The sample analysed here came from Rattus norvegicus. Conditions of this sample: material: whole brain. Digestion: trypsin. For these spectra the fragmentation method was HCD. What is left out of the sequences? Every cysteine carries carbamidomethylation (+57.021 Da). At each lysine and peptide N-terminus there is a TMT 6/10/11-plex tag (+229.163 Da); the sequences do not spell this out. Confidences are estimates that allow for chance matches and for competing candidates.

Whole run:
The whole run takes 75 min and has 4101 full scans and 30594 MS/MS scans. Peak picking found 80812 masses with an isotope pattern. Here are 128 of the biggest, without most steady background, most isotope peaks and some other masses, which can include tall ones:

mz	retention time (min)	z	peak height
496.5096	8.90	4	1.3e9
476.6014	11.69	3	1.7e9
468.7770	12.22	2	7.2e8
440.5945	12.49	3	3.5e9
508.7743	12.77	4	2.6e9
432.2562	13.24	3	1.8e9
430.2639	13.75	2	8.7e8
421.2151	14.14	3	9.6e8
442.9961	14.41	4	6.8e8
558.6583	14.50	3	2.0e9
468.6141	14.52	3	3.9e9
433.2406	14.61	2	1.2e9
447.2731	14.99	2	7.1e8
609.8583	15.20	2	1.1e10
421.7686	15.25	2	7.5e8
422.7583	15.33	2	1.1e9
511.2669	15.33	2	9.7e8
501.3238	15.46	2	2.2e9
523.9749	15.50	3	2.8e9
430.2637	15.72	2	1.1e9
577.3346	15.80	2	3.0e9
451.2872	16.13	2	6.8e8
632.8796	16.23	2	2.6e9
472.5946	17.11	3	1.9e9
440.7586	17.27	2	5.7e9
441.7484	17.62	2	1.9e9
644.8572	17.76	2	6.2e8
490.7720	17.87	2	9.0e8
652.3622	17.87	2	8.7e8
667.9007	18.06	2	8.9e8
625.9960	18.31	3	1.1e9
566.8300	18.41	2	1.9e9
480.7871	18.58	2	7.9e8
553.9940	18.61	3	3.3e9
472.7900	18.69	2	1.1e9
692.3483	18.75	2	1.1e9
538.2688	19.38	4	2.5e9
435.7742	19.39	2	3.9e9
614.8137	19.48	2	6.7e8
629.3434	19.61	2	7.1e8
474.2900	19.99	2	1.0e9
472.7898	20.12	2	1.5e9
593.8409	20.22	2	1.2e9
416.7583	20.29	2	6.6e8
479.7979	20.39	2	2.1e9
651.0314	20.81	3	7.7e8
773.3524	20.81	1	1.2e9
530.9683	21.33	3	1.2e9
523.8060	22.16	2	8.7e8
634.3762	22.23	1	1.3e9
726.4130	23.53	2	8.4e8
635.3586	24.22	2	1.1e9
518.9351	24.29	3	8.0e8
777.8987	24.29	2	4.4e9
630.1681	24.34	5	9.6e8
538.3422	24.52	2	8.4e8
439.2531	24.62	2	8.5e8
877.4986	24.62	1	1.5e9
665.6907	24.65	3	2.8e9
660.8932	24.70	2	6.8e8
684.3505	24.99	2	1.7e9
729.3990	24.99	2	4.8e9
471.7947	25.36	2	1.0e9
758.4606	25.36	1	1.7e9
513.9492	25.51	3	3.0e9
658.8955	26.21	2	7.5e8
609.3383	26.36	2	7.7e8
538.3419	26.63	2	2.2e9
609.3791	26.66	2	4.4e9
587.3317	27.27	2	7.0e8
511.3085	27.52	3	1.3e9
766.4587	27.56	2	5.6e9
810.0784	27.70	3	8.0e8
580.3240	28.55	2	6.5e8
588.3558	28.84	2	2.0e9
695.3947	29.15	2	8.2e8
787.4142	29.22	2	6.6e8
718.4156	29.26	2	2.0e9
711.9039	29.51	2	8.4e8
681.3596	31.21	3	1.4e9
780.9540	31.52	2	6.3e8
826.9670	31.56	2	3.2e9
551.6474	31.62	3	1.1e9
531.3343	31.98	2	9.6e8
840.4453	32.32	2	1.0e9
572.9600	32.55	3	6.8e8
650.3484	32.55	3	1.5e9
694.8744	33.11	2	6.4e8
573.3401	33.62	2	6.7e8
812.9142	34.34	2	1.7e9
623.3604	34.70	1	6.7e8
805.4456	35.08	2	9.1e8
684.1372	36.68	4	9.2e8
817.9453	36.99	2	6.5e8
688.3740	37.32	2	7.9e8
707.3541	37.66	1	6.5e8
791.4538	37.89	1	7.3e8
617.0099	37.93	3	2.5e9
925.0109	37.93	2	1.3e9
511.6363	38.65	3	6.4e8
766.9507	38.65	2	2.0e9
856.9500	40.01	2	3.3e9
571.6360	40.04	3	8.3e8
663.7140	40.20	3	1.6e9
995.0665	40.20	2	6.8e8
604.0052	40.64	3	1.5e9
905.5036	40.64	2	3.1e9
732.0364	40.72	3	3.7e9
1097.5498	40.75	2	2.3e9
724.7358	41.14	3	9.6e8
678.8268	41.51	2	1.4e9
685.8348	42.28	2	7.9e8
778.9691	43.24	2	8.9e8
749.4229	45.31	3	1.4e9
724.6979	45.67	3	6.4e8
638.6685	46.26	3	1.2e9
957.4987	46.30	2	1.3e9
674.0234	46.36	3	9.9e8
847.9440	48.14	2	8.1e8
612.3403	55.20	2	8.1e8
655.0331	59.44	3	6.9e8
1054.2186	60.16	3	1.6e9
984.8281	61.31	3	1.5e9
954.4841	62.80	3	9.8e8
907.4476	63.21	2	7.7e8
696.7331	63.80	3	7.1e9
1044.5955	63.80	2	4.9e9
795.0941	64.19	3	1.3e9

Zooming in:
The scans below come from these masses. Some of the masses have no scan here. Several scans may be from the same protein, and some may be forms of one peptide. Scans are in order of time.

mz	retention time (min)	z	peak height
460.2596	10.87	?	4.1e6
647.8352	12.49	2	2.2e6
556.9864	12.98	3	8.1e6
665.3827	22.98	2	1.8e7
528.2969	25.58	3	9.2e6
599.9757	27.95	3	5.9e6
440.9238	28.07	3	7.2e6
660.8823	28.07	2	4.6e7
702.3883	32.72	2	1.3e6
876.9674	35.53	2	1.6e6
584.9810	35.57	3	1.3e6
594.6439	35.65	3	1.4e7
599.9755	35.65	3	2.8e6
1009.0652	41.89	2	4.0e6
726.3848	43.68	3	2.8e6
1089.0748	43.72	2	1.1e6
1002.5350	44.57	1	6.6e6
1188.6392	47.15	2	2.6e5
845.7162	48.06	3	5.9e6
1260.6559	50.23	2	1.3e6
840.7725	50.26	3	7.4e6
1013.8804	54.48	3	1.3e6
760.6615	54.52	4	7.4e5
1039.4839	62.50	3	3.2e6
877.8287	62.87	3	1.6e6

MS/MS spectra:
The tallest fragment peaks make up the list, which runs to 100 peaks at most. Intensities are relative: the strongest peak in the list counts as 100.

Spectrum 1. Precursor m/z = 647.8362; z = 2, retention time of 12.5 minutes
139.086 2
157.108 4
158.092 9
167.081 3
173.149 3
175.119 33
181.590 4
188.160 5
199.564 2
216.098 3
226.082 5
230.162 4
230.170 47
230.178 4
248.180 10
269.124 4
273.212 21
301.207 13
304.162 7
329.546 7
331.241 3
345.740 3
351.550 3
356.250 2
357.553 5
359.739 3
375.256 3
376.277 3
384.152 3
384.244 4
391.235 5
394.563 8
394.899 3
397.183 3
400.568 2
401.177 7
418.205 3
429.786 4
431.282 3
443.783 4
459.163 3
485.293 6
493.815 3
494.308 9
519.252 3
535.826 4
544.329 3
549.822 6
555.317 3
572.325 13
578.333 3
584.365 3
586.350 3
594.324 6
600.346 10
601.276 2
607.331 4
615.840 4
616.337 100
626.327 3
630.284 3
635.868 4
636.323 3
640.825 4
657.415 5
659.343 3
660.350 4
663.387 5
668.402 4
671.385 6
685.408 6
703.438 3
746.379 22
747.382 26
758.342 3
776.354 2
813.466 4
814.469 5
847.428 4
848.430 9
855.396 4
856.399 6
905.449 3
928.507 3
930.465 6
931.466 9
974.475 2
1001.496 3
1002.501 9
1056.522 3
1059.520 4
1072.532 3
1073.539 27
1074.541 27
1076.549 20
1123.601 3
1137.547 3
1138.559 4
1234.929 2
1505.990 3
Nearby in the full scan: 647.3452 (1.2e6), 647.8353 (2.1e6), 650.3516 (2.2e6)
Labelled peaks: 175.119 [y1], 304.162 [y2], 418.205 [y3], 659.343 [y5], 746.379 [y6], 847.428 [y7], 301.207 [b1], 636.323 [b4], 157.108 [y1-H2O], 158.092 [y1-NH3], 401.177 [y3-NH3], 930.465 [y8-CH4SO], 384.244 [b2-CH4SO], 485.293 [b3-CH4SO], 572.325 [b4-CH4SO], 685.408 [b5-CH4SO], 813.466 [b6-CH4SO], 974.475 [b7-NH3], 273.212 [a1], 615.840 [parent-CH4SO 2+], 230.170 [whole tag]
First choice: AM[Oxidation]TSLQNER (prob. 99%)
Protein: Golgin B1 (Golgb1, G3V6A8)

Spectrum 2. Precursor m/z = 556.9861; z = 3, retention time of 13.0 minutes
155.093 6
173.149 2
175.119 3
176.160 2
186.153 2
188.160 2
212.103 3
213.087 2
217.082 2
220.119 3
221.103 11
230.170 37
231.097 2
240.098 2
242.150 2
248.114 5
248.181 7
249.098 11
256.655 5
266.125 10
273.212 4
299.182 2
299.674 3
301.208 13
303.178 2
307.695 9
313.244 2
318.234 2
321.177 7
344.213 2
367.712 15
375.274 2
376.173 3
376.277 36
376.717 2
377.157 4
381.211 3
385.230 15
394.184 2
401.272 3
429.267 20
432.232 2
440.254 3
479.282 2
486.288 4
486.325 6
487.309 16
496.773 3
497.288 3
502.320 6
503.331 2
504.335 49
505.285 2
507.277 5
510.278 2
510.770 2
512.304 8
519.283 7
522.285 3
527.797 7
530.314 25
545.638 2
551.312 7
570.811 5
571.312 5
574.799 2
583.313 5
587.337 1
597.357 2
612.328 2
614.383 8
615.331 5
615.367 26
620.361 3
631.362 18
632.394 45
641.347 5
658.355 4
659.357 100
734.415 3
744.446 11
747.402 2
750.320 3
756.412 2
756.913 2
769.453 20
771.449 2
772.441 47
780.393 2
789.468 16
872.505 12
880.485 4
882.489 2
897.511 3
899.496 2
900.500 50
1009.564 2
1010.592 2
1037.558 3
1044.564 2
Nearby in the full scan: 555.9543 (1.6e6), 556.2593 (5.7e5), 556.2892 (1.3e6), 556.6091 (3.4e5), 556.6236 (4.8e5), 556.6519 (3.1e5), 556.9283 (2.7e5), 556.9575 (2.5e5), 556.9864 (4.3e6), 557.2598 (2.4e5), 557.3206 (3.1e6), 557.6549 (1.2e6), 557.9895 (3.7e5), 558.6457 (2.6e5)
Labelled peaks: 376.277 [y1], 504.335 [y2], 632.394 [y3], 769.453 [y4], 385.230 [y4 2+], 897.511 [y5], 1010.592 [y6], 301.208 [b1], 429.267 [b2], 530.314 [b3], 659.357 [b4], 772.441 [b5], 900.500 [b6], 1037.558 [b7], 519.283 [b7 2+], 583.313 [b8 2+], 486.325 [y2-H2O], 487.309 [y2-NH3], 614.383 [y3-H2O], 615.367 [y3-NH3], 376.717 [y4-NH3 2+], 880.485 [y5-NH3], 497.288 [y6-NH3 2+], 612.328 [y8-NH3 2+], 512.304 [b3-H2O], 641.347 [b4-H2O], 882.489 [b6-H2O], 510.278 [b7-H2O 2+], 510.770 [b7-NH3 2+], 574.799 [b8-NH3 2+], 273.212 [a1], 401.272 [a2], 502.320 [a3], 631.362 [a4], 744.446 [a5], 872.505 [a6], 1009.564 [a7], 551.312 [parent-NH3 3+], 213.087 [int TE-H2O], 231.097 [int TE], 242.150 [int LQ], 266.125 [int QH], 394.184 [int QHQ], 230.170 [whole tag]
First choice: AQTELQHQQK (prob. 99%)
Protein: Golgin B1 (Golgb1, G3V6A8)

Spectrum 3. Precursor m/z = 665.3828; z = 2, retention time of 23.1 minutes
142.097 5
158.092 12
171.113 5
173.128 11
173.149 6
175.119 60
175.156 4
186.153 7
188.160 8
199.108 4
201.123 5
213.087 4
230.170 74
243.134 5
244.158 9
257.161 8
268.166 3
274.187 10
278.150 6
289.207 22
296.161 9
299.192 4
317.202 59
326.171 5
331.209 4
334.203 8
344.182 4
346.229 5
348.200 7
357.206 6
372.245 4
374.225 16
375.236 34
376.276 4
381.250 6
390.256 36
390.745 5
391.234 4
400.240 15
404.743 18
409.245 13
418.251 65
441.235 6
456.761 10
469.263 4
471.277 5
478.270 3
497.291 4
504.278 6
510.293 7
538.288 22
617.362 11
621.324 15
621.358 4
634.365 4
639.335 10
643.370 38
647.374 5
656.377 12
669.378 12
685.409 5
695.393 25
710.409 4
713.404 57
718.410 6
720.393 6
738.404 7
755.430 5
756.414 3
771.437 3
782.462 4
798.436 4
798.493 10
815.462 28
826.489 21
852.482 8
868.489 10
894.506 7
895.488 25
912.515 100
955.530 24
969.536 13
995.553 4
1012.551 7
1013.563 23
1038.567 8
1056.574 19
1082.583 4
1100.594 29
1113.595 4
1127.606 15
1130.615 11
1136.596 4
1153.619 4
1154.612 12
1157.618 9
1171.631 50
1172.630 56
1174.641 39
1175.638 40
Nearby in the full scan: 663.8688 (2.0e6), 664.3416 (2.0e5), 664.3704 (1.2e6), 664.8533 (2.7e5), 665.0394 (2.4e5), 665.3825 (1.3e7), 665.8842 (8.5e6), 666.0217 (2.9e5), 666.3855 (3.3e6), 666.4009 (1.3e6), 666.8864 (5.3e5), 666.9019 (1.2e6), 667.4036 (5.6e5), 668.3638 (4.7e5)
Labelled peaks: 175.119 [y1], 274.187 [y2], 375.236 [y3], 504.278 [y4], 617.362 [y5], 718.410 [y6], 815.462 [y7], 912.515 [y8], 456.761 [y8 2+], 1013.563 [y9], 317.202 [b1], 418.251 [b2], 713.404 [b5], 826.489 [b6], 955.530 [b7], 1056.574 [b8], 158.092 [y1-NH3], 257.161 [y2-NH3], 798.436 [y7-NH3], 894.506 [y8-H2O], 895.488 [y8-NH3], 995.553 [y9-H2O], 400.240 [b2-H2O], 497.291 [b3-H2O], 695.393 [b5-H2O], 1038.567 [b8-H2O], 289.207 [a1], 390.256 [a2], 685.409 [a5], 798.493 [a6], 656.377 [parent-H2O 2+], 171.113 [int TP-CO], 173.128 [int TV-CO], 199.108 [int TP], 201.123 [int TV], 243.134 [int LE], 278.150 [int TPP-H2O], 296.161 [int TPP], 326.171 [int TLE-H2O], 344.182 [int TLE], 409.245 [int PPTL], 441.235 [int PTLE], 538.288 [int PPTLE], 639.335 [int PPTLET], 230.170 [whole tag]
First choice: STPPTLETVR (prob. 99%)
Protein: Ring finger protein 214 (Rnf214, D4A3V4)

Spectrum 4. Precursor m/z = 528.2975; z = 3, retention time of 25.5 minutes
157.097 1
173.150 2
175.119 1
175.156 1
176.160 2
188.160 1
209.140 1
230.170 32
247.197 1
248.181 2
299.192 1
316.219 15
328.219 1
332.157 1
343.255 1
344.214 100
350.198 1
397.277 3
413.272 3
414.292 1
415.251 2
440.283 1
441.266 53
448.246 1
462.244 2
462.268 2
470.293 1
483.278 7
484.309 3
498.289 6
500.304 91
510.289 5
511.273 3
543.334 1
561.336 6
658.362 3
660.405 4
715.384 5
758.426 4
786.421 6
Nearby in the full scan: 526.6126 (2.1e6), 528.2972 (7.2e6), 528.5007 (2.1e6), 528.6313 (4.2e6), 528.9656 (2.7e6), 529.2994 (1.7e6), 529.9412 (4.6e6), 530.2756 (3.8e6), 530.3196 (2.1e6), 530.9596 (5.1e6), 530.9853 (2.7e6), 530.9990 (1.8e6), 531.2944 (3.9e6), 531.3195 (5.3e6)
Labelled peaks: 175.119 [y1], 462.268 [y4], 561.336 [y5], 660.405 [y6], 343.255 [b1], 414.292 [b2], 543.334 [b3], 658.362 [b4], 715.384 [b5], 786.421 [b6], 462.244 [b7 2+], 332.157 [y3-NH3], 758.426 [a6], 230.170 [whole tag]
First choice: LAEDGAHVVISSR (prob. 90%)
Protein: Dehydrogenase/reductase SDR family member 4 (Dhrs4, Q8VID1)

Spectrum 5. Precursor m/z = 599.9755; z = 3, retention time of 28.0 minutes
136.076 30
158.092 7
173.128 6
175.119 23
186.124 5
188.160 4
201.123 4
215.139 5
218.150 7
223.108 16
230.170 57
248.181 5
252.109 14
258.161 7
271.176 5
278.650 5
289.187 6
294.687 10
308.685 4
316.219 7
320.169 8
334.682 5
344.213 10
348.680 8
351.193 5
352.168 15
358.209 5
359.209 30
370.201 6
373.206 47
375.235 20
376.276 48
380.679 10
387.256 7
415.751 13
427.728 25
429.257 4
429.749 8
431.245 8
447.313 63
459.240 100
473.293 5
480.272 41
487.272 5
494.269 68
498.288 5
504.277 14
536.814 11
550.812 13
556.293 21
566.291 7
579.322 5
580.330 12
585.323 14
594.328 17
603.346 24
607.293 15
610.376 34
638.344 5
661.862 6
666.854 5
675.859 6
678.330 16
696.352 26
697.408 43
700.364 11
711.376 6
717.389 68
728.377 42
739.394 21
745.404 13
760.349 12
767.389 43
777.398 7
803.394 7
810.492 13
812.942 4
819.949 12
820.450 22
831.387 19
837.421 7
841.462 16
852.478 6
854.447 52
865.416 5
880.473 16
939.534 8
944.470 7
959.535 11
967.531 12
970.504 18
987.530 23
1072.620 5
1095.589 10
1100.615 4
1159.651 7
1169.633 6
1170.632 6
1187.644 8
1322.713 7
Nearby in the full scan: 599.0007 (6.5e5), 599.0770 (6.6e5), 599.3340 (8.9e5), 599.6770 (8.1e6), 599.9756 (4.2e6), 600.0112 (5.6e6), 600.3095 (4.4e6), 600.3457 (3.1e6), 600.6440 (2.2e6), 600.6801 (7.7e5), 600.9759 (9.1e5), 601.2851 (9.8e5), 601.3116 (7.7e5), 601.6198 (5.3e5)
Labelled peaks: 175.119 [y1], 375.235 [y3], 504.277 [y4], 603.346 [y5], 717.389 [y6], 854.447 [y7], 427.728 [y7 2+], 967.531 [y8], 1095.589 [y10], 344.213 [b1], 459.240 [b2], 556.293 [b3], 760.349 [b5], 831.387 [b6], 944.470 [b7], 158.092 [y1-NH3], 271.176 [y2-NH3], 358.209 [y3-NH3], 700.364 [y6-NH3], 837.421 [y7-NH3], 696.352 [b5-CH4SO], 767.389 [b6-CH4SO], 880.473 [b7-CH4SO], 803.394 [b13-H2O 2+], 316.219 [a1], 431.245 [a2], 230.170 [whole tag]
First choice: NDPM[Oxidation]GAIHNVESLR (prob. 99%)
Protein: Mitochondrial chaperone BCS1 (Bcs1l, A6JVV4)
Likely also present: ERTEIELSYAK, charge 3, m/z 599.68; its peaks: 376.276 [y1], 447.313 [y2], 610.376 [y3], 697.408 [y4], 745.404 [b4], 810.492 [y5], 939.534 [y6], 987.530 [b6], 1100.615 [b7], 1187.644 [b8]

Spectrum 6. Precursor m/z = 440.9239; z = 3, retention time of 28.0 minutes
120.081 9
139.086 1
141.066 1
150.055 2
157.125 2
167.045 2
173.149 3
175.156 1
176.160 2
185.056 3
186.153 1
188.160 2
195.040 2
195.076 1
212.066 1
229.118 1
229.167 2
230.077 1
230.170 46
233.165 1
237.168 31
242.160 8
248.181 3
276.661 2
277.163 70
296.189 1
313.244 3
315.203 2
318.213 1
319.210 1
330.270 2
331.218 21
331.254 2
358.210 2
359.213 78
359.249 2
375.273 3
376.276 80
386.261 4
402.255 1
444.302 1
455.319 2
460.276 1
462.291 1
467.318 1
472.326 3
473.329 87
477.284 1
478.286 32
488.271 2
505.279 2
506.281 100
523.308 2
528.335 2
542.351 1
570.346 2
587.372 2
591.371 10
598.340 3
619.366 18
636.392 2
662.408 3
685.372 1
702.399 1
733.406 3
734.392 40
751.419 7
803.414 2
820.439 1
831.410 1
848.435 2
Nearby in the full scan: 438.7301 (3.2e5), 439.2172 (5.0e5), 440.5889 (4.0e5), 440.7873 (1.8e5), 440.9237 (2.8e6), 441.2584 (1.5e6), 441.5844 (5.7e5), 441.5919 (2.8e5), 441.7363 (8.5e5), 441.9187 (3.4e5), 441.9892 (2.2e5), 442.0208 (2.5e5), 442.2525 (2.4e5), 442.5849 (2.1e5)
Labelled peaks: 376.276 [y1], 473.329 [y2], 237.168 [y2 2+], 587.372 [y3], 702.399 [y4], 359.213 [b1], 506.281 [b2], 619.366 [b3], 734.392 [b4], 848.435 [b5], 359.249 [y1-NH3], 455.319 [y2-H2O], 570.346 [y3-NH3], 685.372 [y4-NH3], 488.271 [b2-H2O], 831.410 [b5-NH3], 331.218 [a1], 478.286 [a2], 591.371 [a3], 820.439 [a5], 229.118 [int ID], 230.077 [int DN], 120.081 [immonium F], 230.170 [whole tag]
First choice: EFIDNPK (prob. 98%)
Protein: Mitochondrial chaperone BCS1 (Bcs1l, A6JVV4)

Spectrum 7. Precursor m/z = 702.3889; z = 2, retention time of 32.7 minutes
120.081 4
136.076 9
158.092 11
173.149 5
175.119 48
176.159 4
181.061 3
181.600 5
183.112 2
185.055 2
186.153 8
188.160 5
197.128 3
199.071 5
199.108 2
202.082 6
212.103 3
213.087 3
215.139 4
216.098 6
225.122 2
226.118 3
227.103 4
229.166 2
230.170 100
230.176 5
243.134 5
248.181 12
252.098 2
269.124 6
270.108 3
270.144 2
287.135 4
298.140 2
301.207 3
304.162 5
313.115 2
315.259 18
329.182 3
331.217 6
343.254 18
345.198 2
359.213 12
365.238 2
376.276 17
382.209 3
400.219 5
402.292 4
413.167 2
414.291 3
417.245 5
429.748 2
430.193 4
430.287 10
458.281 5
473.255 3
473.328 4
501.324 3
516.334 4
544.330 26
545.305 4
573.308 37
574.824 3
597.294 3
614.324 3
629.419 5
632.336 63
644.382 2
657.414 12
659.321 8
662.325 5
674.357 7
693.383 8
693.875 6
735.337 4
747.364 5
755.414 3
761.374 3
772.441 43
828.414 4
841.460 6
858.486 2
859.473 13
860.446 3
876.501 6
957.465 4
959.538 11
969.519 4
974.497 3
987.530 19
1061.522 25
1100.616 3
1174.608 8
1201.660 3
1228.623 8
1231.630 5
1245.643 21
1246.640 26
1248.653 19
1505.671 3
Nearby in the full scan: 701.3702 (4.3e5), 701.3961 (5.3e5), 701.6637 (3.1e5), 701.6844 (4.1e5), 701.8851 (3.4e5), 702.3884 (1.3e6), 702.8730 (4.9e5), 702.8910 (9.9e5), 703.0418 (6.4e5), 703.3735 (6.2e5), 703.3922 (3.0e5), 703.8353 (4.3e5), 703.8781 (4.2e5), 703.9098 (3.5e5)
Labelled peaks: 175.119 [y1], 304.162 [y2], 417.245 [y3], 545.305 [y4], 632.336 [y5], 747.364 [y6], 860.446 [y7], 974.497 [y8], 1061.522 [y9], 343.254 [b1], 430.287 [b2], 544.330 [b3], 657.414 [b4], 772.441 [b5], 859.473 [b6], 987.530 [b7], 1100.616 [b8], 158.092 [y1-NH3], 287.135 [y2-NH3], 400.219 [y3-NH3], 614.324 [y5-H2O], 957.465 [y8-NH3], 755.414 [b5-NH3], 841.460 [b6-H2O], 969.519 [b7-H2O], 315.259 [a1], 402.292 [a2], 516.334 [a3], 629.419 [a4], 959.538 [a7], 693.383 [parent-H2O 2+], 693.875 [parent-NH3 2+], 202.082 [int SN], 215.139 [int LE-CO], 216.098 [int SQ], 225.122 [int LE-H2O], 243.134 [int LE], 329.182 [int SQL], 430.193 [int SNLD], 230.170 [whole tag]
First choice: LSNLDSQLER (prob. 99%)
Protein: N-acetylglucosamine-1-phosphotransferase subunits alpha/beta (Gnptab, D3ZKE0)

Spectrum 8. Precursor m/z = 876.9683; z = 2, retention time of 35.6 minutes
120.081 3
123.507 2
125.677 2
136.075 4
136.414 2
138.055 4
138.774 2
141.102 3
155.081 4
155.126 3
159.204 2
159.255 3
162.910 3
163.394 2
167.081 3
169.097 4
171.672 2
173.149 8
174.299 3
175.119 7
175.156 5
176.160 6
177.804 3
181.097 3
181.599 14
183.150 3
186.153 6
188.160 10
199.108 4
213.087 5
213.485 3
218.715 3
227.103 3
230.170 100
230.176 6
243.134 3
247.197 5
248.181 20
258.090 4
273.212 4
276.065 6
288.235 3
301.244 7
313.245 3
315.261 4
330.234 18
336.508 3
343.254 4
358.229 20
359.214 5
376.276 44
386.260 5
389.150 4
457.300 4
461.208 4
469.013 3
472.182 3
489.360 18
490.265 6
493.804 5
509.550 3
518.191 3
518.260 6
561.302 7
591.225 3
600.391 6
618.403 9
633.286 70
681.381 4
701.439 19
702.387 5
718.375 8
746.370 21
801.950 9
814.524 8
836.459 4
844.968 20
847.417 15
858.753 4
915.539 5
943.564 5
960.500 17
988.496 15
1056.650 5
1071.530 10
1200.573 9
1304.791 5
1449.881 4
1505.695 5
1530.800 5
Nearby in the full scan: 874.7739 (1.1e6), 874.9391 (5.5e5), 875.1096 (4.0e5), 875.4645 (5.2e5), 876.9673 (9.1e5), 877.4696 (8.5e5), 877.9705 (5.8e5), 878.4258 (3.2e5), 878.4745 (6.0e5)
Labelled peaks: 376.276 [y1], 489.360 [y2], 618.403 [y3], 358.229 [b1], 518.260 [b2], 633.286 [b3], 746.370 [b4], 988.496 [b6], 600.391 [y3-H2O], 701.439 [y4-CH4SO], 814.524 [y5-CH4SO], 943.564 [y6-CH4SO], 1056.650 [y7-CH4SO], 1071.530 [b7-CH4SO], 1200.573 [b8-CH4SO], 330.234 [a1], 490.265 [a2], 718.375 [a4], 960.500 [a6], 844.968 [parent-CH4SO 2+], 389.150 [int CDL], 518.191 [int CDLE], 230.170 [whole tag]
First choice: QCDLEIM[Oxidation]EIK (prob. 99%)
Protein: Intersectin 2 (Itsn2, A0A8I6A8K6)

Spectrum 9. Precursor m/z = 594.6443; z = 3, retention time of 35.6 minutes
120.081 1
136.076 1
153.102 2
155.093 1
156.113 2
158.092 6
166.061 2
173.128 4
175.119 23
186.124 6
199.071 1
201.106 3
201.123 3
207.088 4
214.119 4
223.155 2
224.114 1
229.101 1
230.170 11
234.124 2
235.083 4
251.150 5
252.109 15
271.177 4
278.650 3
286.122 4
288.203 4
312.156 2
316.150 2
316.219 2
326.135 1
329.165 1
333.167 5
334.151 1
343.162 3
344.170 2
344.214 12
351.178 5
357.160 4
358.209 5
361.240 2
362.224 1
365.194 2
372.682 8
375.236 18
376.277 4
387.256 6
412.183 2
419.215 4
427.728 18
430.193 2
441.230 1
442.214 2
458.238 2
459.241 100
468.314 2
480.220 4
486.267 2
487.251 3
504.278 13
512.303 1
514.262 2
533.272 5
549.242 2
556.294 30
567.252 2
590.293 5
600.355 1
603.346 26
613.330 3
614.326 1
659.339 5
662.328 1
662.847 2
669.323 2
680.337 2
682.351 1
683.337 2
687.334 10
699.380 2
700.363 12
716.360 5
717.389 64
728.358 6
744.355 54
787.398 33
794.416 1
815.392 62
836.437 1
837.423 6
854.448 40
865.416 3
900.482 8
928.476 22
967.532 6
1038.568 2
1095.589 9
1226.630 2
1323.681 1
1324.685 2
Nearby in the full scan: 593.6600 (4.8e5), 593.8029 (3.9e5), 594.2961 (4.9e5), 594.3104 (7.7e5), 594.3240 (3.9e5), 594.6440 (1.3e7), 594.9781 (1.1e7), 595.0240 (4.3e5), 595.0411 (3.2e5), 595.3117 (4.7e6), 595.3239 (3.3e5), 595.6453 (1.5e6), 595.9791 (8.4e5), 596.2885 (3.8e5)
Relative to scan 5, the neutral mass is about 15.99 Da lighter. The peaks in common include that scan's y3, y4, y5, y6, y7, y7 2+, y8 and y10. Moved by the same mass: that scan's b5 to 744.355, b6 to 815.392, b7 to 928.476.
Labelled peaks: 175.119 [y1], 288.203 [y2], 375.236 [y3], 504.278 [y4], 603.346 [y5], 717.389 [y6], 854.448 [y7], 427.728 [y7 2+], 967.532 [y8], 1038.568 [y9], 1095.589 [y10], 1226.630 [y11], 1323.681 [y12], 344.214 [b1], 459.241 [b2], 556.294 [b3], 687.334 [b4], 744.355 [b5], 815.392 [b6], 928.476 [b7], 533.272 [b8 2+], 590.293 [b9 2+], 158.092 [y1-NH3], 271.177 [y2-NH3], 358.209 [y3-NH3], 486.267 [y4-H2O], 487.251 [y4-NH3], 699.380 [y6-H2O], 700.363 [y6-NH3], 836.437 [y7-H2O], 837.423 [y7-NH3], 419.215 [y7-NH3 2+], 441.230 [b2-H2O], 442.214 [b2-NH3], 669.323 [b4-H2O], 316.219 [a1], 659.339 [a4], 716.360 [a5], 787.398 [a6], 900.482 [a7], 173.128 [int SL-CO], 186.124 [int NV-CO], 201.106 [int PM-CO], 201.123 [int SL], 214.119 [int NV], 223.155 [int IH-CO], 224.114 [int HN-CO], 229.101 [int PM], 251.150 [int IH], 252.109 [int HN], 286.122 [int PMG], 316.150 [int VES], 343.162 [int NVE], 351.178 [int HNV], 357.160 [int PMGA], 365.194 [int IHN], 430.193 [int NVES], 480.220 [int HNVE], 230.170 [whole tag], 1324.685 [y12 iso1]
First choice: NDPMGAIHNVESLR (prob. 99%)
Protein: Mitochondrial chaperone BCS1 (Bcs1l, A6JVV4)

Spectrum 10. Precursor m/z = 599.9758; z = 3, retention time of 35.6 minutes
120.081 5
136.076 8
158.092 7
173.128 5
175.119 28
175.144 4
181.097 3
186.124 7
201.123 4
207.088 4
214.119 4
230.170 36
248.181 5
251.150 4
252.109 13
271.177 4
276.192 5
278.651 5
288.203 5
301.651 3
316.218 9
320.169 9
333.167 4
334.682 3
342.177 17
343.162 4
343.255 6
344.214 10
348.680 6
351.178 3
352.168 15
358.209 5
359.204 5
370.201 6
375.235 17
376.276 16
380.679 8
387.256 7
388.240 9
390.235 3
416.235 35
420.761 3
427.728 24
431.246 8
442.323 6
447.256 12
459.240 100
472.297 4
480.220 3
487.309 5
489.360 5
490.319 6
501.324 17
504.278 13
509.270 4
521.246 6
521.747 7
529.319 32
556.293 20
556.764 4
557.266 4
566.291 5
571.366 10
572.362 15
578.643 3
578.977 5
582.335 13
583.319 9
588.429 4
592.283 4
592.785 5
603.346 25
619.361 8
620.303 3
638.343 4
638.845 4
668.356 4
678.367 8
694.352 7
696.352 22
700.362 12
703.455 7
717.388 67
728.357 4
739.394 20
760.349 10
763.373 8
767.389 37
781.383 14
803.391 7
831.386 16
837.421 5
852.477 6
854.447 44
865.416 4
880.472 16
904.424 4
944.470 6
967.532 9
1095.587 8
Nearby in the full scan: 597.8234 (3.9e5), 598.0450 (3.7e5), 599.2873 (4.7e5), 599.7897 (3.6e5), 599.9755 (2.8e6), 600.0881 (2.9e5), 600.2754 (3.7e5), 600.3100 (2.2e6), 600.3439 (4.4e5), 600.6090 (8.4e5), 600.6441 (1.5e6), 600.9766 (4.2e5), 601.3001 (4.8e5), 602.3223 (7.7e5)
The same precursor as scan 5, but 8 min later. Shared peaks include that scan's y3, y4, y5, y6, y7, y7 2+, y8 and y10.
Labelled peaks: 175.119 [y1], 288.203 [y2], 375.235 [y3], 504.278 [y4], 603.346 [y5], 717.388 [y6], 854.447 [y7], 427.728 [y7 2+], 967.532 [y8], 1095.587 [y10], 344.214 [b1], 459.240 [b2], 556.293 [b3], 760.349 [b5], 831.386 [b6], 944.470 [b7], 158.092 [y1-NH3], 271.177 [y2-NH3], 358.209 [y3-NH3], 700.362 [y6-NH3], 837.421 [y7-NH3], 696.352 [b5-CH4SO], 767.389 [b6-CH4SO], 880.472 [b7-CH4SO], 803.391 [b13-H2O 2+], 316.218 [a1], 431.246 [a2], 578.643 [parent-CH4SO 3+], 173.128 [int SL-CO], 186.124 [int NV-CO], 201.123 [int SL], 214.119 [int NV], 251.150 [int IH], 252.109 [int HN], 343.162 [int NVE], 351.178 [int HNV], 480.220 [int HNVE], 230.170 [whole tag], 578.977 [parent-CH4SO 3+ iso1]
First choice: NDPM[Oxidation]GAIHNVESLR (prob. 99%)
Protein: Mitochondrial chaperone BCS1 (Bcs1l, A6JVV4)

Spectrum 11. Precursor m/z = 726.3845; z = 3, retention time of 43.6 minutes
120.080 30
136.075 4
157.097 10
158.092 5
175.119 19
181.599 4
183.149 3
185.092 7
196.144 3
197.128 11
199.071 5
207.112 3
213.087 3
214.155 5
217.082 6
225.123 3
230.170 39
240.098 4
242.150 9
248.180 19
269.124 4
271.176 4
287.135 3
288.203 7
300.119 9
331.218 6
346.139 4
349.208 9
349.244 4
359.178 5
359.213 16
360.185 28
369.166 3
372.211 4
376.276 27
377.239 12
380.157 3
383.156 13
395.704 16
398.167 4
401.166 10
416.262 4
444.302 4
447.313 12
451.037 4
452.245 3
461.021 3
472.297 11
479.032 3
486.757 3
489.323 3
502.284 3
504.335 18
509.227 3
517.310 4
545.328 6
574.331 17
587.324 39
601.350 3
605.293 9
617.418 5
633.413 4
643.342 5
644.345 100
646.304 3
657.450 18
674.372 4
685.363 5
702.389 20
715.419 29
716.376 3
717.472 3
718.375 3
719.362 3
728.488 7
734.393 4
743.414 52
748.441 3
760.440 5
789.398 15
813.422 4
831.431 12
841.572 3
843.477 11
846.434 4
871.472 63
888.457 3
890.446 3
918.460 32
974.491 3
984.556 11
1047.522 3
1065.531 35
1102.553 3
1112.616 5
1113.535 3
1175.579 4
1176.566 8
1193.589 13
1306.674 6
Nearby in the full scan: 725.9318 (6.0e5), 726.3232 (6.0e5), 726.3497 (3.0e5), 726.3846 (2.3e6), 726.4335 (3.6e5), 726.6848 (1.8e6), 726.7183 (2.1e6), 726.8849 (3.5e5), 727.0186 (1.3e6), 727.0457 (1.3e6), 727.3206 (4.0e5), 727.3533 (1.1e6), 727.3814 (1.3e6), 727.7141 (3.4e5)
Labelled peaks: 175.119 [y1], 288.203 [y2], 416.262 [y3], 517.310 [y4], 574.331 [y5], 702.389 [y6], 831.431 [y7], 918.460 [y8], 1065.531 [y9], 1193.589 [y10], 1306.674 [y11], 359.213 [b1], 472.297 [b2], 587.324 [b3], 644.345 [b4], 743.414 [b5], 871.472 [b6], 984.556 [b7], 1112.616 [b8], 158.092 [y1-NH3], 271.176 [y2-NH3], 685.363 [y6-NH3], 813.422 [y7-H2O], 1047.522 [y9-H2O], 1175.579 [y10-H2O], 1176.566 [y10-NH3], 331.218 [a1], 444.302 [a2], 715.419 [a5], 843.477 [a6], 157.097 [int GV], 199.071 [int SE-H2O], 214.155 [int QL-CO], 217.082 [int SE], 242.150 [int QL], 269.124 [int QGT-H2O], 287.135 [int QGT], 120.080 [immonium F], 230.170 [whole tag]
First choice: ELDGVQLQFSEQGTQIR (prob. 99%)
Protein: Golgin B1 (Golgb1, G3V6A8)

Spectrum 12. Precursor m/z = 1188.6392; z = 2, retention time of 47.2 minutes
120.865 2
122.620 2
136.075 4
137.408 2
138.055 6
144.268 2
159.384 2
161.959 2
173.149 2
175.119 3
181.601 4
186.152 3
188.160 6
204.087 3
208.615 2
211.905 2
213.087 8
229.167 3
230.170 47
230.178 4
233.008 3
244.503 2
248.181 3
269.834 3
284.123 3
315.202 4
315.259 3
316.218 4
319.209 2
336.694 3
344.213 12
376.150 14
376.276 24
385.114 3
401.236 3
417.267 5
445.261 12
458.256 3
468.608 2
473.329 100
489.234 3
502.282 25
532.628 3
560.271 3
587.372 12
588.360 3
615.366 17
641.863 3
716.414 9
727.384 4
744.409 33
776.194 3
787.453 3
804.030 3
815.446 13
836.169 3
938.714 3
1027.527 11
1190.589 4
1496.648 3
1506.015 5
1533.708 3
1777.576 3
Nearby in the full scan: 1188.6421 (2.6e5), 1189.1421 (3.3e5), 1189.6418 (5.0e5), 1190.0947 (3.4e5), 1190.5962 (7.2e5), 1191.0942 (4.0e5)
Labelled peaks: 376.276 [y1], 473.329 [y2], 588.360 [y3], 344.213 [b1], 445.261 [b2], 502.282 [b3], 615.366 [b4], 744.409 [b5], 815.446 [b6], 1027.527 [b8], 1190.589 [b9], 727.384 [b5-NH3], 316.218 [a1], 417.267 [a2], 587.372 [a4], 716.414 [a5], 787.453 [a6], 213.087 [int PD], 284.123 [int APD], 376.150 [int PDY], 489.234 [int PDYL], 560.271 [int PDYLA], 136.075 [immonium Y], 230.170 [whole tag]
First choice: NTGIEAPDYLATVDVDPK (prob. 99%)
Protein: Methanethiol oxidase (Selenbp1, Q8VIF7)

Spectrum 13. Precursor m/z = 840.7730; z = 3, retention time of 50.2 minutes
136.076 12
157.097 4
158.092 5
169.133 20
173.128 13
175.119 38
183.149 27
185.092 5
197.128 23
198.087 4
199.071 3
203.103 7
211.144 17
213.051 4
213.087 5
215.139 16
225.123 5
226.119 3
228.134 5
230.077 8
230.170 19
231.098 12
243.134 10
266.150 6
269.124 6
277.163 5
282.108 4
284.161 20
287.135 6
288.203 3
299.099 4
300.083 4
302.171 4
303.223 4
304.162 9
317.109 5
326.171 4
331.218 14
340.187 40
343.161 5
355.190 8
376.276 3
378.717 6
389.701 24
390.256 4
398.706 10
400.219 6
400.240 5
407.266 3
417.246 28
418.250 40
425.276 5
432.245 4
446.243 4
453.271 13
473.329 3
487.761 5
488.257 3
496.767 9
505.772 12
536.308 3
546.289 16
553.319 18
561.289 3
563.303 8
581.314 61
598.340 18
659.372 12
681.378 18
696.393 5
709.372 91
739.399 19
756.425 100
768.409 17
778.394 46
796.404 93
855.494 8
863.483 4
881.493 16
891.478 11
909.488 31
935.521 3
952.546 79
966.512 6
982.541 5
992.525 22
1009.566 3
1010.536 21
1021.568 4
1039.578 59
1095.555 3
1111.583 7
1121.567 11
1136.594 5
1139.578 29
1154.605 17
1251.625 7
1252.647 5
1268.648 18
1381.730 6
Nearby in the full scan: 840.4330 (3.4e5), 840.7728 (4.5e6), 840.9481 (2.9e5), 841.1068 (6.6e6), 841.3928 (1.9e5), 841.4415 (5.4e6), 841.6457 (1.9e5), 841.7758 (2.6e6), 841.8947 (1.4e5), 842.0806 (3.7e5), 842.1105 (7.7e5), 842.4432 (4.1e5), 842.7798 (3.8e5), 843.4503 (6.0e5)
Labelled peaks: 175.119 [y1], 304.162 [y2], 417.246 [y3], 546.289 [y4], 659.372 [y5], 756.425 [y6], 378.717 [y6 2+], 855.494 [y7], 952.546 [y8], 1039.578 [y9], 1154.605 [y10], 1268.648 [y11], 1381.730 [y12], 1095.555 [y19 2+], 331.218 [b1], 418.250 [b2], 581.314 [b3], 709.372 [b4], 796.404 [b5], 909.488 [b6], 1010.536 [b7], 1139.578 [b8], 158.092 [y1-NH3], 287.135 [y2-NH3], 400.219 [y3-NH3], 739.399 [y6-NH3], 935.521 [y8-NH3], 1021.568 [y9-H2O], 1136.594 [y10-H2O], 1251.625 [y11-NH3], 400.240 [b2-H2O], 563.303 [b3-H2O], 778.394 [b5-H2O], 891.478 [b6-H2O], 992.525 [b7-H2O], 1121.567 [b8-H2O], 303.223 [a1], 390.256 [a2], 553.319 [a3], 681.378 [a4], 768.409 [a5], 881.493 [a6], 982.541 [a7], 1111.583 [a8], 157.097 [int SP-CO], 169.133 [int PV-CO], 183.149 [int PL-CO], 185.092 [int SP], 197.128 [int PV], 203.103 [int TE-CO], 211.144 [int PL], 213.087 [int TE-H2O], 215.139 [int LT], 225.123 [int EL-H2O], 228.134 [int LN], 230.077 [int ND], 231.098 [int TE], 243.134 [int EL], 266.150 [int SPV-H2O], 284.161 [int SPV], 299.099 [int NDS-H2O], 302.171 [int SLT], 317.109 [int NDS], 340.187 [int PLE], 343.161 [int LND], 407.266 [int PVPL], 453.271 [int PLEL], 536.308 [int PVPLE], 136.076 [immonium Y], 230.170 [whole tag]
First choice: TSYQSLTELNDSPVPLELER (prob. 99%)
Protein: Syntaxin binding protein 5L (Stxbp5l, D3ZU84)

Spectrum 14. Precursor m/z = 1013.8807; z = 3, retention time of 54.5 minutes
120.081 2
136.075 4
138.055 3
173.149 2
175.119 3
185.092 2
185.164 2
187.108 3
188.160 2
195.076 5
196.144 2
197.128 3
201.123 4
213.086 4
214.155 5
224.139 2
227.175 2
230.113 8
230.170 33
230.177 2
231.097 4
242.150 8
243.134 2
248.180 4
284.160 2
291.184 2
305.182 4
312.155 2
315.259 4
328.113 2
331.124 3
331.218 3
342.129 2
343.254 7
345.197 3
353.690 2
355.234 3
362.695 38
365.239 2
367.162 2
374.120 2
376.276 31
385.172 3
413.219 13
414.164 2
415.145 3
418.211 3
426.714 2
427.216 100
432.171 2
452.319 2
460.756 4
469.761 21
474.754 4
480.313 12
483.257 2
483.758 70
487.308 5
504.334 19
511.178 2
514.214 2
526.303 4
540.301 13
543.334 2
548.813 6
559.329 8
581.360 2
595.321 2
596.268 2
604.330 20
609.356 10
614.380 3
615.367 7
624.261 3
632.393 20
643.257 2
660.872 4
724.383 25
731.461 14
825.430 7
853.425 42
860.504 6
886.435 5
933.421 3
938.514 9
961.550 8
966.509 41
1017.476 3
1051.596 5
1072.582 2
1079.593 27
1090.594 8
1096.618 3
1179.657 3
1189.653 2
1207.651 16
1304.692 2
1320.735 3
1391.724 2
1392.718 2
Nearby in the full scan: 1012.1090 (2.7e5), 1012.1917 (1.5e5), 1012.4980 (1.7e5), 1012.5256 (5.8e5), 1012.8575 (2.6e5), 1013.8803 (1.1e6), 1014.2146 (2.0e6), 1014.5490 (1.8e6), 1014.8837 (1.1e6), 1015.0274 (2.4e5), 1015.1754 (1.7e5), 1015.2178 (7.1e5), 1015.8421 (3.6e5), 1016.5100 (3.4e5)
Labelled peaks: 376.276 [y1], 504.334 [y2], 632.393 [y3], 731.461 [y4], 860.504 [y5], 961.550 [y6], 1090.594 [y7], 1189.653 [y8], 1304.692 [y9], 1391.724 [y10], 343.254 [b1], 480.313 [b2], 609.356 [b3], 305.182 [b3 2+], 724.383 [b4], 362.695 [b4 2+], 853.425 [b5], 427.216 [b5 2+], 966.509 [b6], 483.758 [b6 2+], 1079.593 [b7], 540.301 [b7 2+], 1207.651 [b8], 604.330 [b8 2+], 1320.735 [b9], 660.872 [b9 2+], 487.308 [y2-NH3], 614.380 [y3-H2O], 615.367 [y3-NH3], 1072.582 [y7-H2O], 353.690 [b4-H2O 2+], 418.211 [b5-H2O 2+], 474.754 [b6-H2O 2+], 595.321 [b8-H2O 2+], 315.259 [a1], 452.319 [a2], 581.360 [a3], 825.430 [a5], 938.514 [a6], 1051.596 [a7], 1179.657 [a8], 201.123 [int VT], 213.086 [int ET-H2O], 214.155 [int LQ-CO], 227.175 [int LL], 230.113 [int TQ], 231.097 [int ET], 242.150 [int LQ], 243.134 [int EL], 331.124 [int QSD], 355.234 [int LLQ], 374.120 [int EDE], 432.171 [int TQSD], 511.178 [int HEDE], 230.170 [whole tag], 1392.718 [y10 iso1]
First choice: LHEDELLQLVTQSDVETEVQQK (prob. 99%)
Protein: Golgin B1 (Golgb1, G3V6A8)

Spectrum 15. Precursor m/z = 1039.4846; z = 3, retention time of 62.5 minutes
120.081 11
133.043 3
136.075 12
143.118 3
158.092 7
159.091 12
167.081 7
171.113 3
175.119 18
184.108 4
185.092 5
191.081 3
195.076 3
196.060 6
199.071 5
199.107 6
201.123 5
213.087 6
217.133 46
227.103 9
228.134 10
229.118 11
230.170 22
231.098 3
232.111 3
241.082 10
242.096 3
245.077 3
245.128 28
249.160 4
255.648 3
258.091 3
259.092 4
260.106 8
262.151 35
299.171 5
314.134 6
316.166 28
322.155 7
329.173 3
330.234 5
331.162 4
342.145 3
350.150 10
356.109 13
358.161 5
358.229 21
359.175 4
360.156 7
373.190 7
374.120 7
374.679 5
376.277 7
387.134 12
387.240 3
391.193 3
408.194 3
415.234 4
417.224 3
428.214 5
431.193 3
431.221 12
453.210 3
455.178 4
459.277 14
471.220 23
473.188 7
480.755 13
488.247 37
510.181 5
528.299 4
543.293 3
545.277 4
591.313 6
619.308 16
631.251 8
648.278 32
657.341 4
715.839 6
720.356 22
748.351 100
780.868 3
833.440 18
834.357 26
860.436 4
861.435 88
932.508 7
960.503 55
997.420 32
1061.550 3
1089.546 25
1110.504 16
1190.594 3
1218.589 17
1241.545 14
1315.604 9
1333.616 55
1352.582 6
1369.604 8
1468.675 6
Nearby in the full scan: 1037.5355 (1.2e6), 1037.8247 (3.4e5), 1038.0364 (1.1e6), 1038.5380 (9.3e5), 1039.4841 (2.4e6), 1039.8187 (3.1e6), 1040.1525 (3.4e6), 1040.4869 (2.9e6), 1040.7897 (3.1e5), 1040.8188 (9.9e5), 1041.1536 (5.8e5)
Labelled peaks: 175.119 [y1], 262.151 [y2], 391.193 [y3], 488.247 [y4], 648.278 [y5], 834.357 [y6], 997.420 [y7], 1110.504 [y8], 1241.545 [y9], 1369.604 [y10], 1468.675 [y11], 358.229 [b1], 459.277 [b2], 619.308 [b3], 748.351 [b4], 861.435 [b5], 960.503 [b6], 1089.546 [b7], 1218.589 [b8], 1333.616 [b9], 158.092 [y1-NH3], 471.220 [y4-NH3], 631.251 [y5-NH3], 1352.582 [y10-NH3], 1315.604 [b9-H2O], 330.234 [a1], 591.313 [a3], 720.356 [a4], 833.440 [a5], 932.508 [a6], 1061.550 [a7], 1190.594 [a8], 143.118 [int AV-CO], 171.113 [int AV], 185.092 [int DP-CO], 199.107 [int PE-CO], 201.123 [int VE-CO], 213.087 [int DP], 217.133 [int PF-CO], 227.103 [int PE], 228.134 [int VQ], 229.118 [int VE], 231.098 [int EE-CO], 232.111 [int QM-CO], 241.082 [int EE-H2O], 245.077 [int ED], 245.128 [int PF], 258.091 [int CP], 259.092 [int EE], 260.106 [int QM], 299.171 [int AVQ], 314.134 [int PES], 316.166 [int PFA], 322.155 [int YW-CO], 350.150 [int YW], 356.109 [int EED-H2O], 358.161 [int VEE], 359.175 [int VQM], 360.156 [int DPF], 373.190 [int QMI], 374.120 [int EED], 387.134 [int CPE], 408.194 [int MIY], 415.234 [int PFAV], 431.193 [int DPFA], 473.188 [int VEED], 510.181 [int YWC], 543.293 [int PFAVQ], 120.081 [immonium F], 133.043 [immonium C(cam)], 136.075 [immonium Y], 159.091 [immonium W], 230.170 [whole tag]
First choice: QTCEIVEEDPFAVQMIYWCPESR (prob. 99%)
Protein: Syntaxin binding protein 5L (Stxbp5l, D3ZU84)

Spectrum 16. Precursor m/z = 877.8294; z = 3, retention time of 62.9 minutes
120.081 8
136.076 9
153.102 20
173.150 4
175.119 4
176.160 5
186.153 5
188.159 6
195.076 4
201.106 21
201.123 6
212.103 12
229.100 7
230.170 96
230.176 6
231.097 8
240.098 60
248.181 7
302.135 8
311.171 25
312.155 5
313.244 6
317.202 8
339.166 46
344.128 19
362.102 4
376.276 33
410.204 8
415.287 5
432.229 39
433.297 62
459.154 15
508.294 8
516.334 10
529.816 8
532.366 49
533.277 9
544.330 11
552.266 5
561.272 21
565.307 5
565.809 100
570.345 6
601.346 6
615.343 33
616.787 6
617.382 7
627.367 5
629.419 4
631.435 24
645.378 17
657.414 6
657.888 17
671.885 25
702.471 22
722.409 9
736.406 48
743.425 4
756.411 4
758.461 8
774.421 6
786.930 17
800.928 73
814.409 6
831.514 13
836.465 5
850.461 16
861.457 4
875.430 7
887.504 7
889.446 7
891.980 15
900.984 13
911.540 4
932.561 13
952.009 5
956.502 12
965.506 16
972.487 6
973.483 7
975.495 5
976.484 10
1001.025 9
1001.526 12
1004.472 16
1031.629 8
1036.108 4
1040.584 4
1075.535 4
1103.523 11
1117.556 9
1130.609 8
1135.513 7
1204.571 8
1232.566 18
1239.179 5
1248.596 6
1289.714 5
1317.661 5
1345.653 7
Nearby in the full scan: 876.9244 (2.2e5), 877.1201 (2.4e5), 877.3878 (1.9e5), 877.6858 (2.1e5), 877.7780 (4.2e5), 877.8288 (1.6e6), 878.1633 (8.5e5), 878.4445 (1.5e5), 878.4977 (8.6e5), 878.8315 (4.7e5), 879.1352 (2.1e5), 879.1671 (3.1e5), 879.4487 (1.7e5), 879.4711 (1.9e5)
Labelled peaks: 376.276 [y1], 433.297 [y2], 532.366 [y3], 631.435 [y4], 702.471 [y5], 831.514 [y6], 932.561 [y7], 1031.629 [y8], 1289.714 [y10], 1036.108 [y15 2+], 317.202 [b1], 432.229 [b2], 561.272 [b3], 508.294 [b5 2+], 1130.609 [b6], 565.809 [b6 2+], 615.343 [b7 2+], 671.885 [b8 2+], 736.406 [b9 2+], 800.928 [b10 2+], 850.461 [b11 2+], 900.984 [b12 2+], 965.506 [b13 2+], 1001.025 [b14 2+], 415.287 [y2-H2O], 891.980 [b12-H2O 2+], 956.502 [b13-H2O 2+], 533.277 [a3], 201.123 [int VT], 231.097 [int TE], 302.135 [int TEA], 570.345 [int PKD], 911.540 [int PKDVIE], 230.170 [whole tag], 1001.526 [b14 2+ iso1]
First choice: SDEPKDVIEEVTEAVVGK (prob. 99%)
Protein: Golgin B1 (Golgb1, G3V6A8)

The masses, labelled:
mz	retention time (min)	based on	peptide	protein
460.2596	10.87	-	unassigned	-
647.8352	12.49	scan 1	AM[Oxidation]TSLQNER	Golgb1
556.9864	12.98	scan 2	AQTELQHQQK	Golgb1
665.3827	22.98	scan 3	STPPTLETVR	Rnf214
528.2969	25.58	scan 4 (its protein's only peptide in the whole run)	LAEDGAHVVISSR	Dhrs4 (rests on one peptide)
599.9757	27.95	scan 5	NDPM[Oxidation]GAIHNVESLR	Bcs1l
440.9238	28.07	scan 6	EFIDNPK	Bcs1l
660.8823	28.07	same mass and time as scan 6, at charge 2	EFIDNPK	Bcs1l
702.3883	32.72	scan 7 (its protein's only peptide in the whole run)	LSNLDSQLER	Gnptab (rests on one peptide)
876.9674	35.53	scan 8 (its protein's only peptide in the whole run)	QCDLEIM[Oxidation]EIK	Itsn2 (rests on one peptide)
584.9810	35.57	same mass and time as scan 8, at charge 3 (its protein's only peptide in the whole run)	QCDLEIM[Oxidation]EIK	Itsn2 (rests on one peptide)
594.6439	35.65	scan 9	NDPMGAIHNVESLR	Bcs1l
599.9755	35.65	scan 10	NDPM[Oxidation]GAIHNVESLR	Bcs1l
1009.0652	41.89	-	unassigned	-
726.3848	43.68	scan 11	ELDGVQLQFSEQGTQIR	Golgb1
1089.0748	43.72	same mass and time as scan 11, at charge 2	ELDGVQLQFSEQGTQIR	Golgb1
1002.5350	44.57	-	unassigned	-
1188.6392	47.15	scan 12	NTGIEAPDYLATVDVDPK	Selenbp1
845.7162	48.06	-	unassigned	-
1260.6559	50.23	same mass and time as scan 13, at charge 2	TSYQSLTELNDSPVPLELER	Stxbp5l
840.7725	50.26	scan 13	TSYQSLTELNDSPVPLELER	Stxbp5l
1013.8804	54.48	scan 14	LHEDELLQLVTQSDVETEVQQK	Golgb1
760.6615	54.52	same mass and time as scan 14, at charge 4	LHEDELLQLVTQSDVETEVQQK	Golgb1
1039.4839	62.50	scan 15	QTCEIVEEDPFAVQMIYWCPESR	Stxbp5l
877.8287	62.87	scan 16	SDEPKDVIEEVTEAVVGK	Golgb1

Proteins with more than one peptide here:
- Scans 1, 2, 11, 14 and 16: 5 peptides of Golgin B1 (Golgb1, G3V6A8). These scans cover residues 238-259, 810-826, 1756-1773, 2245-2254 and 2805-2813 of its 3228 residues.
- Scans 5, 6, 9 and 10: 2 peptides of Mitochondrial chaperone BCS1 (Bcs1l, A6JVV4). These scans cover residues 207-213 and 405-418 of its 418 residues.
- Scans 13 and 15: 2 peptides of Syntaxin binding protein 5L (Stxbp5l, D3ZU84). These scans cover residues 504-526 and 723-742 of its 1185 residues.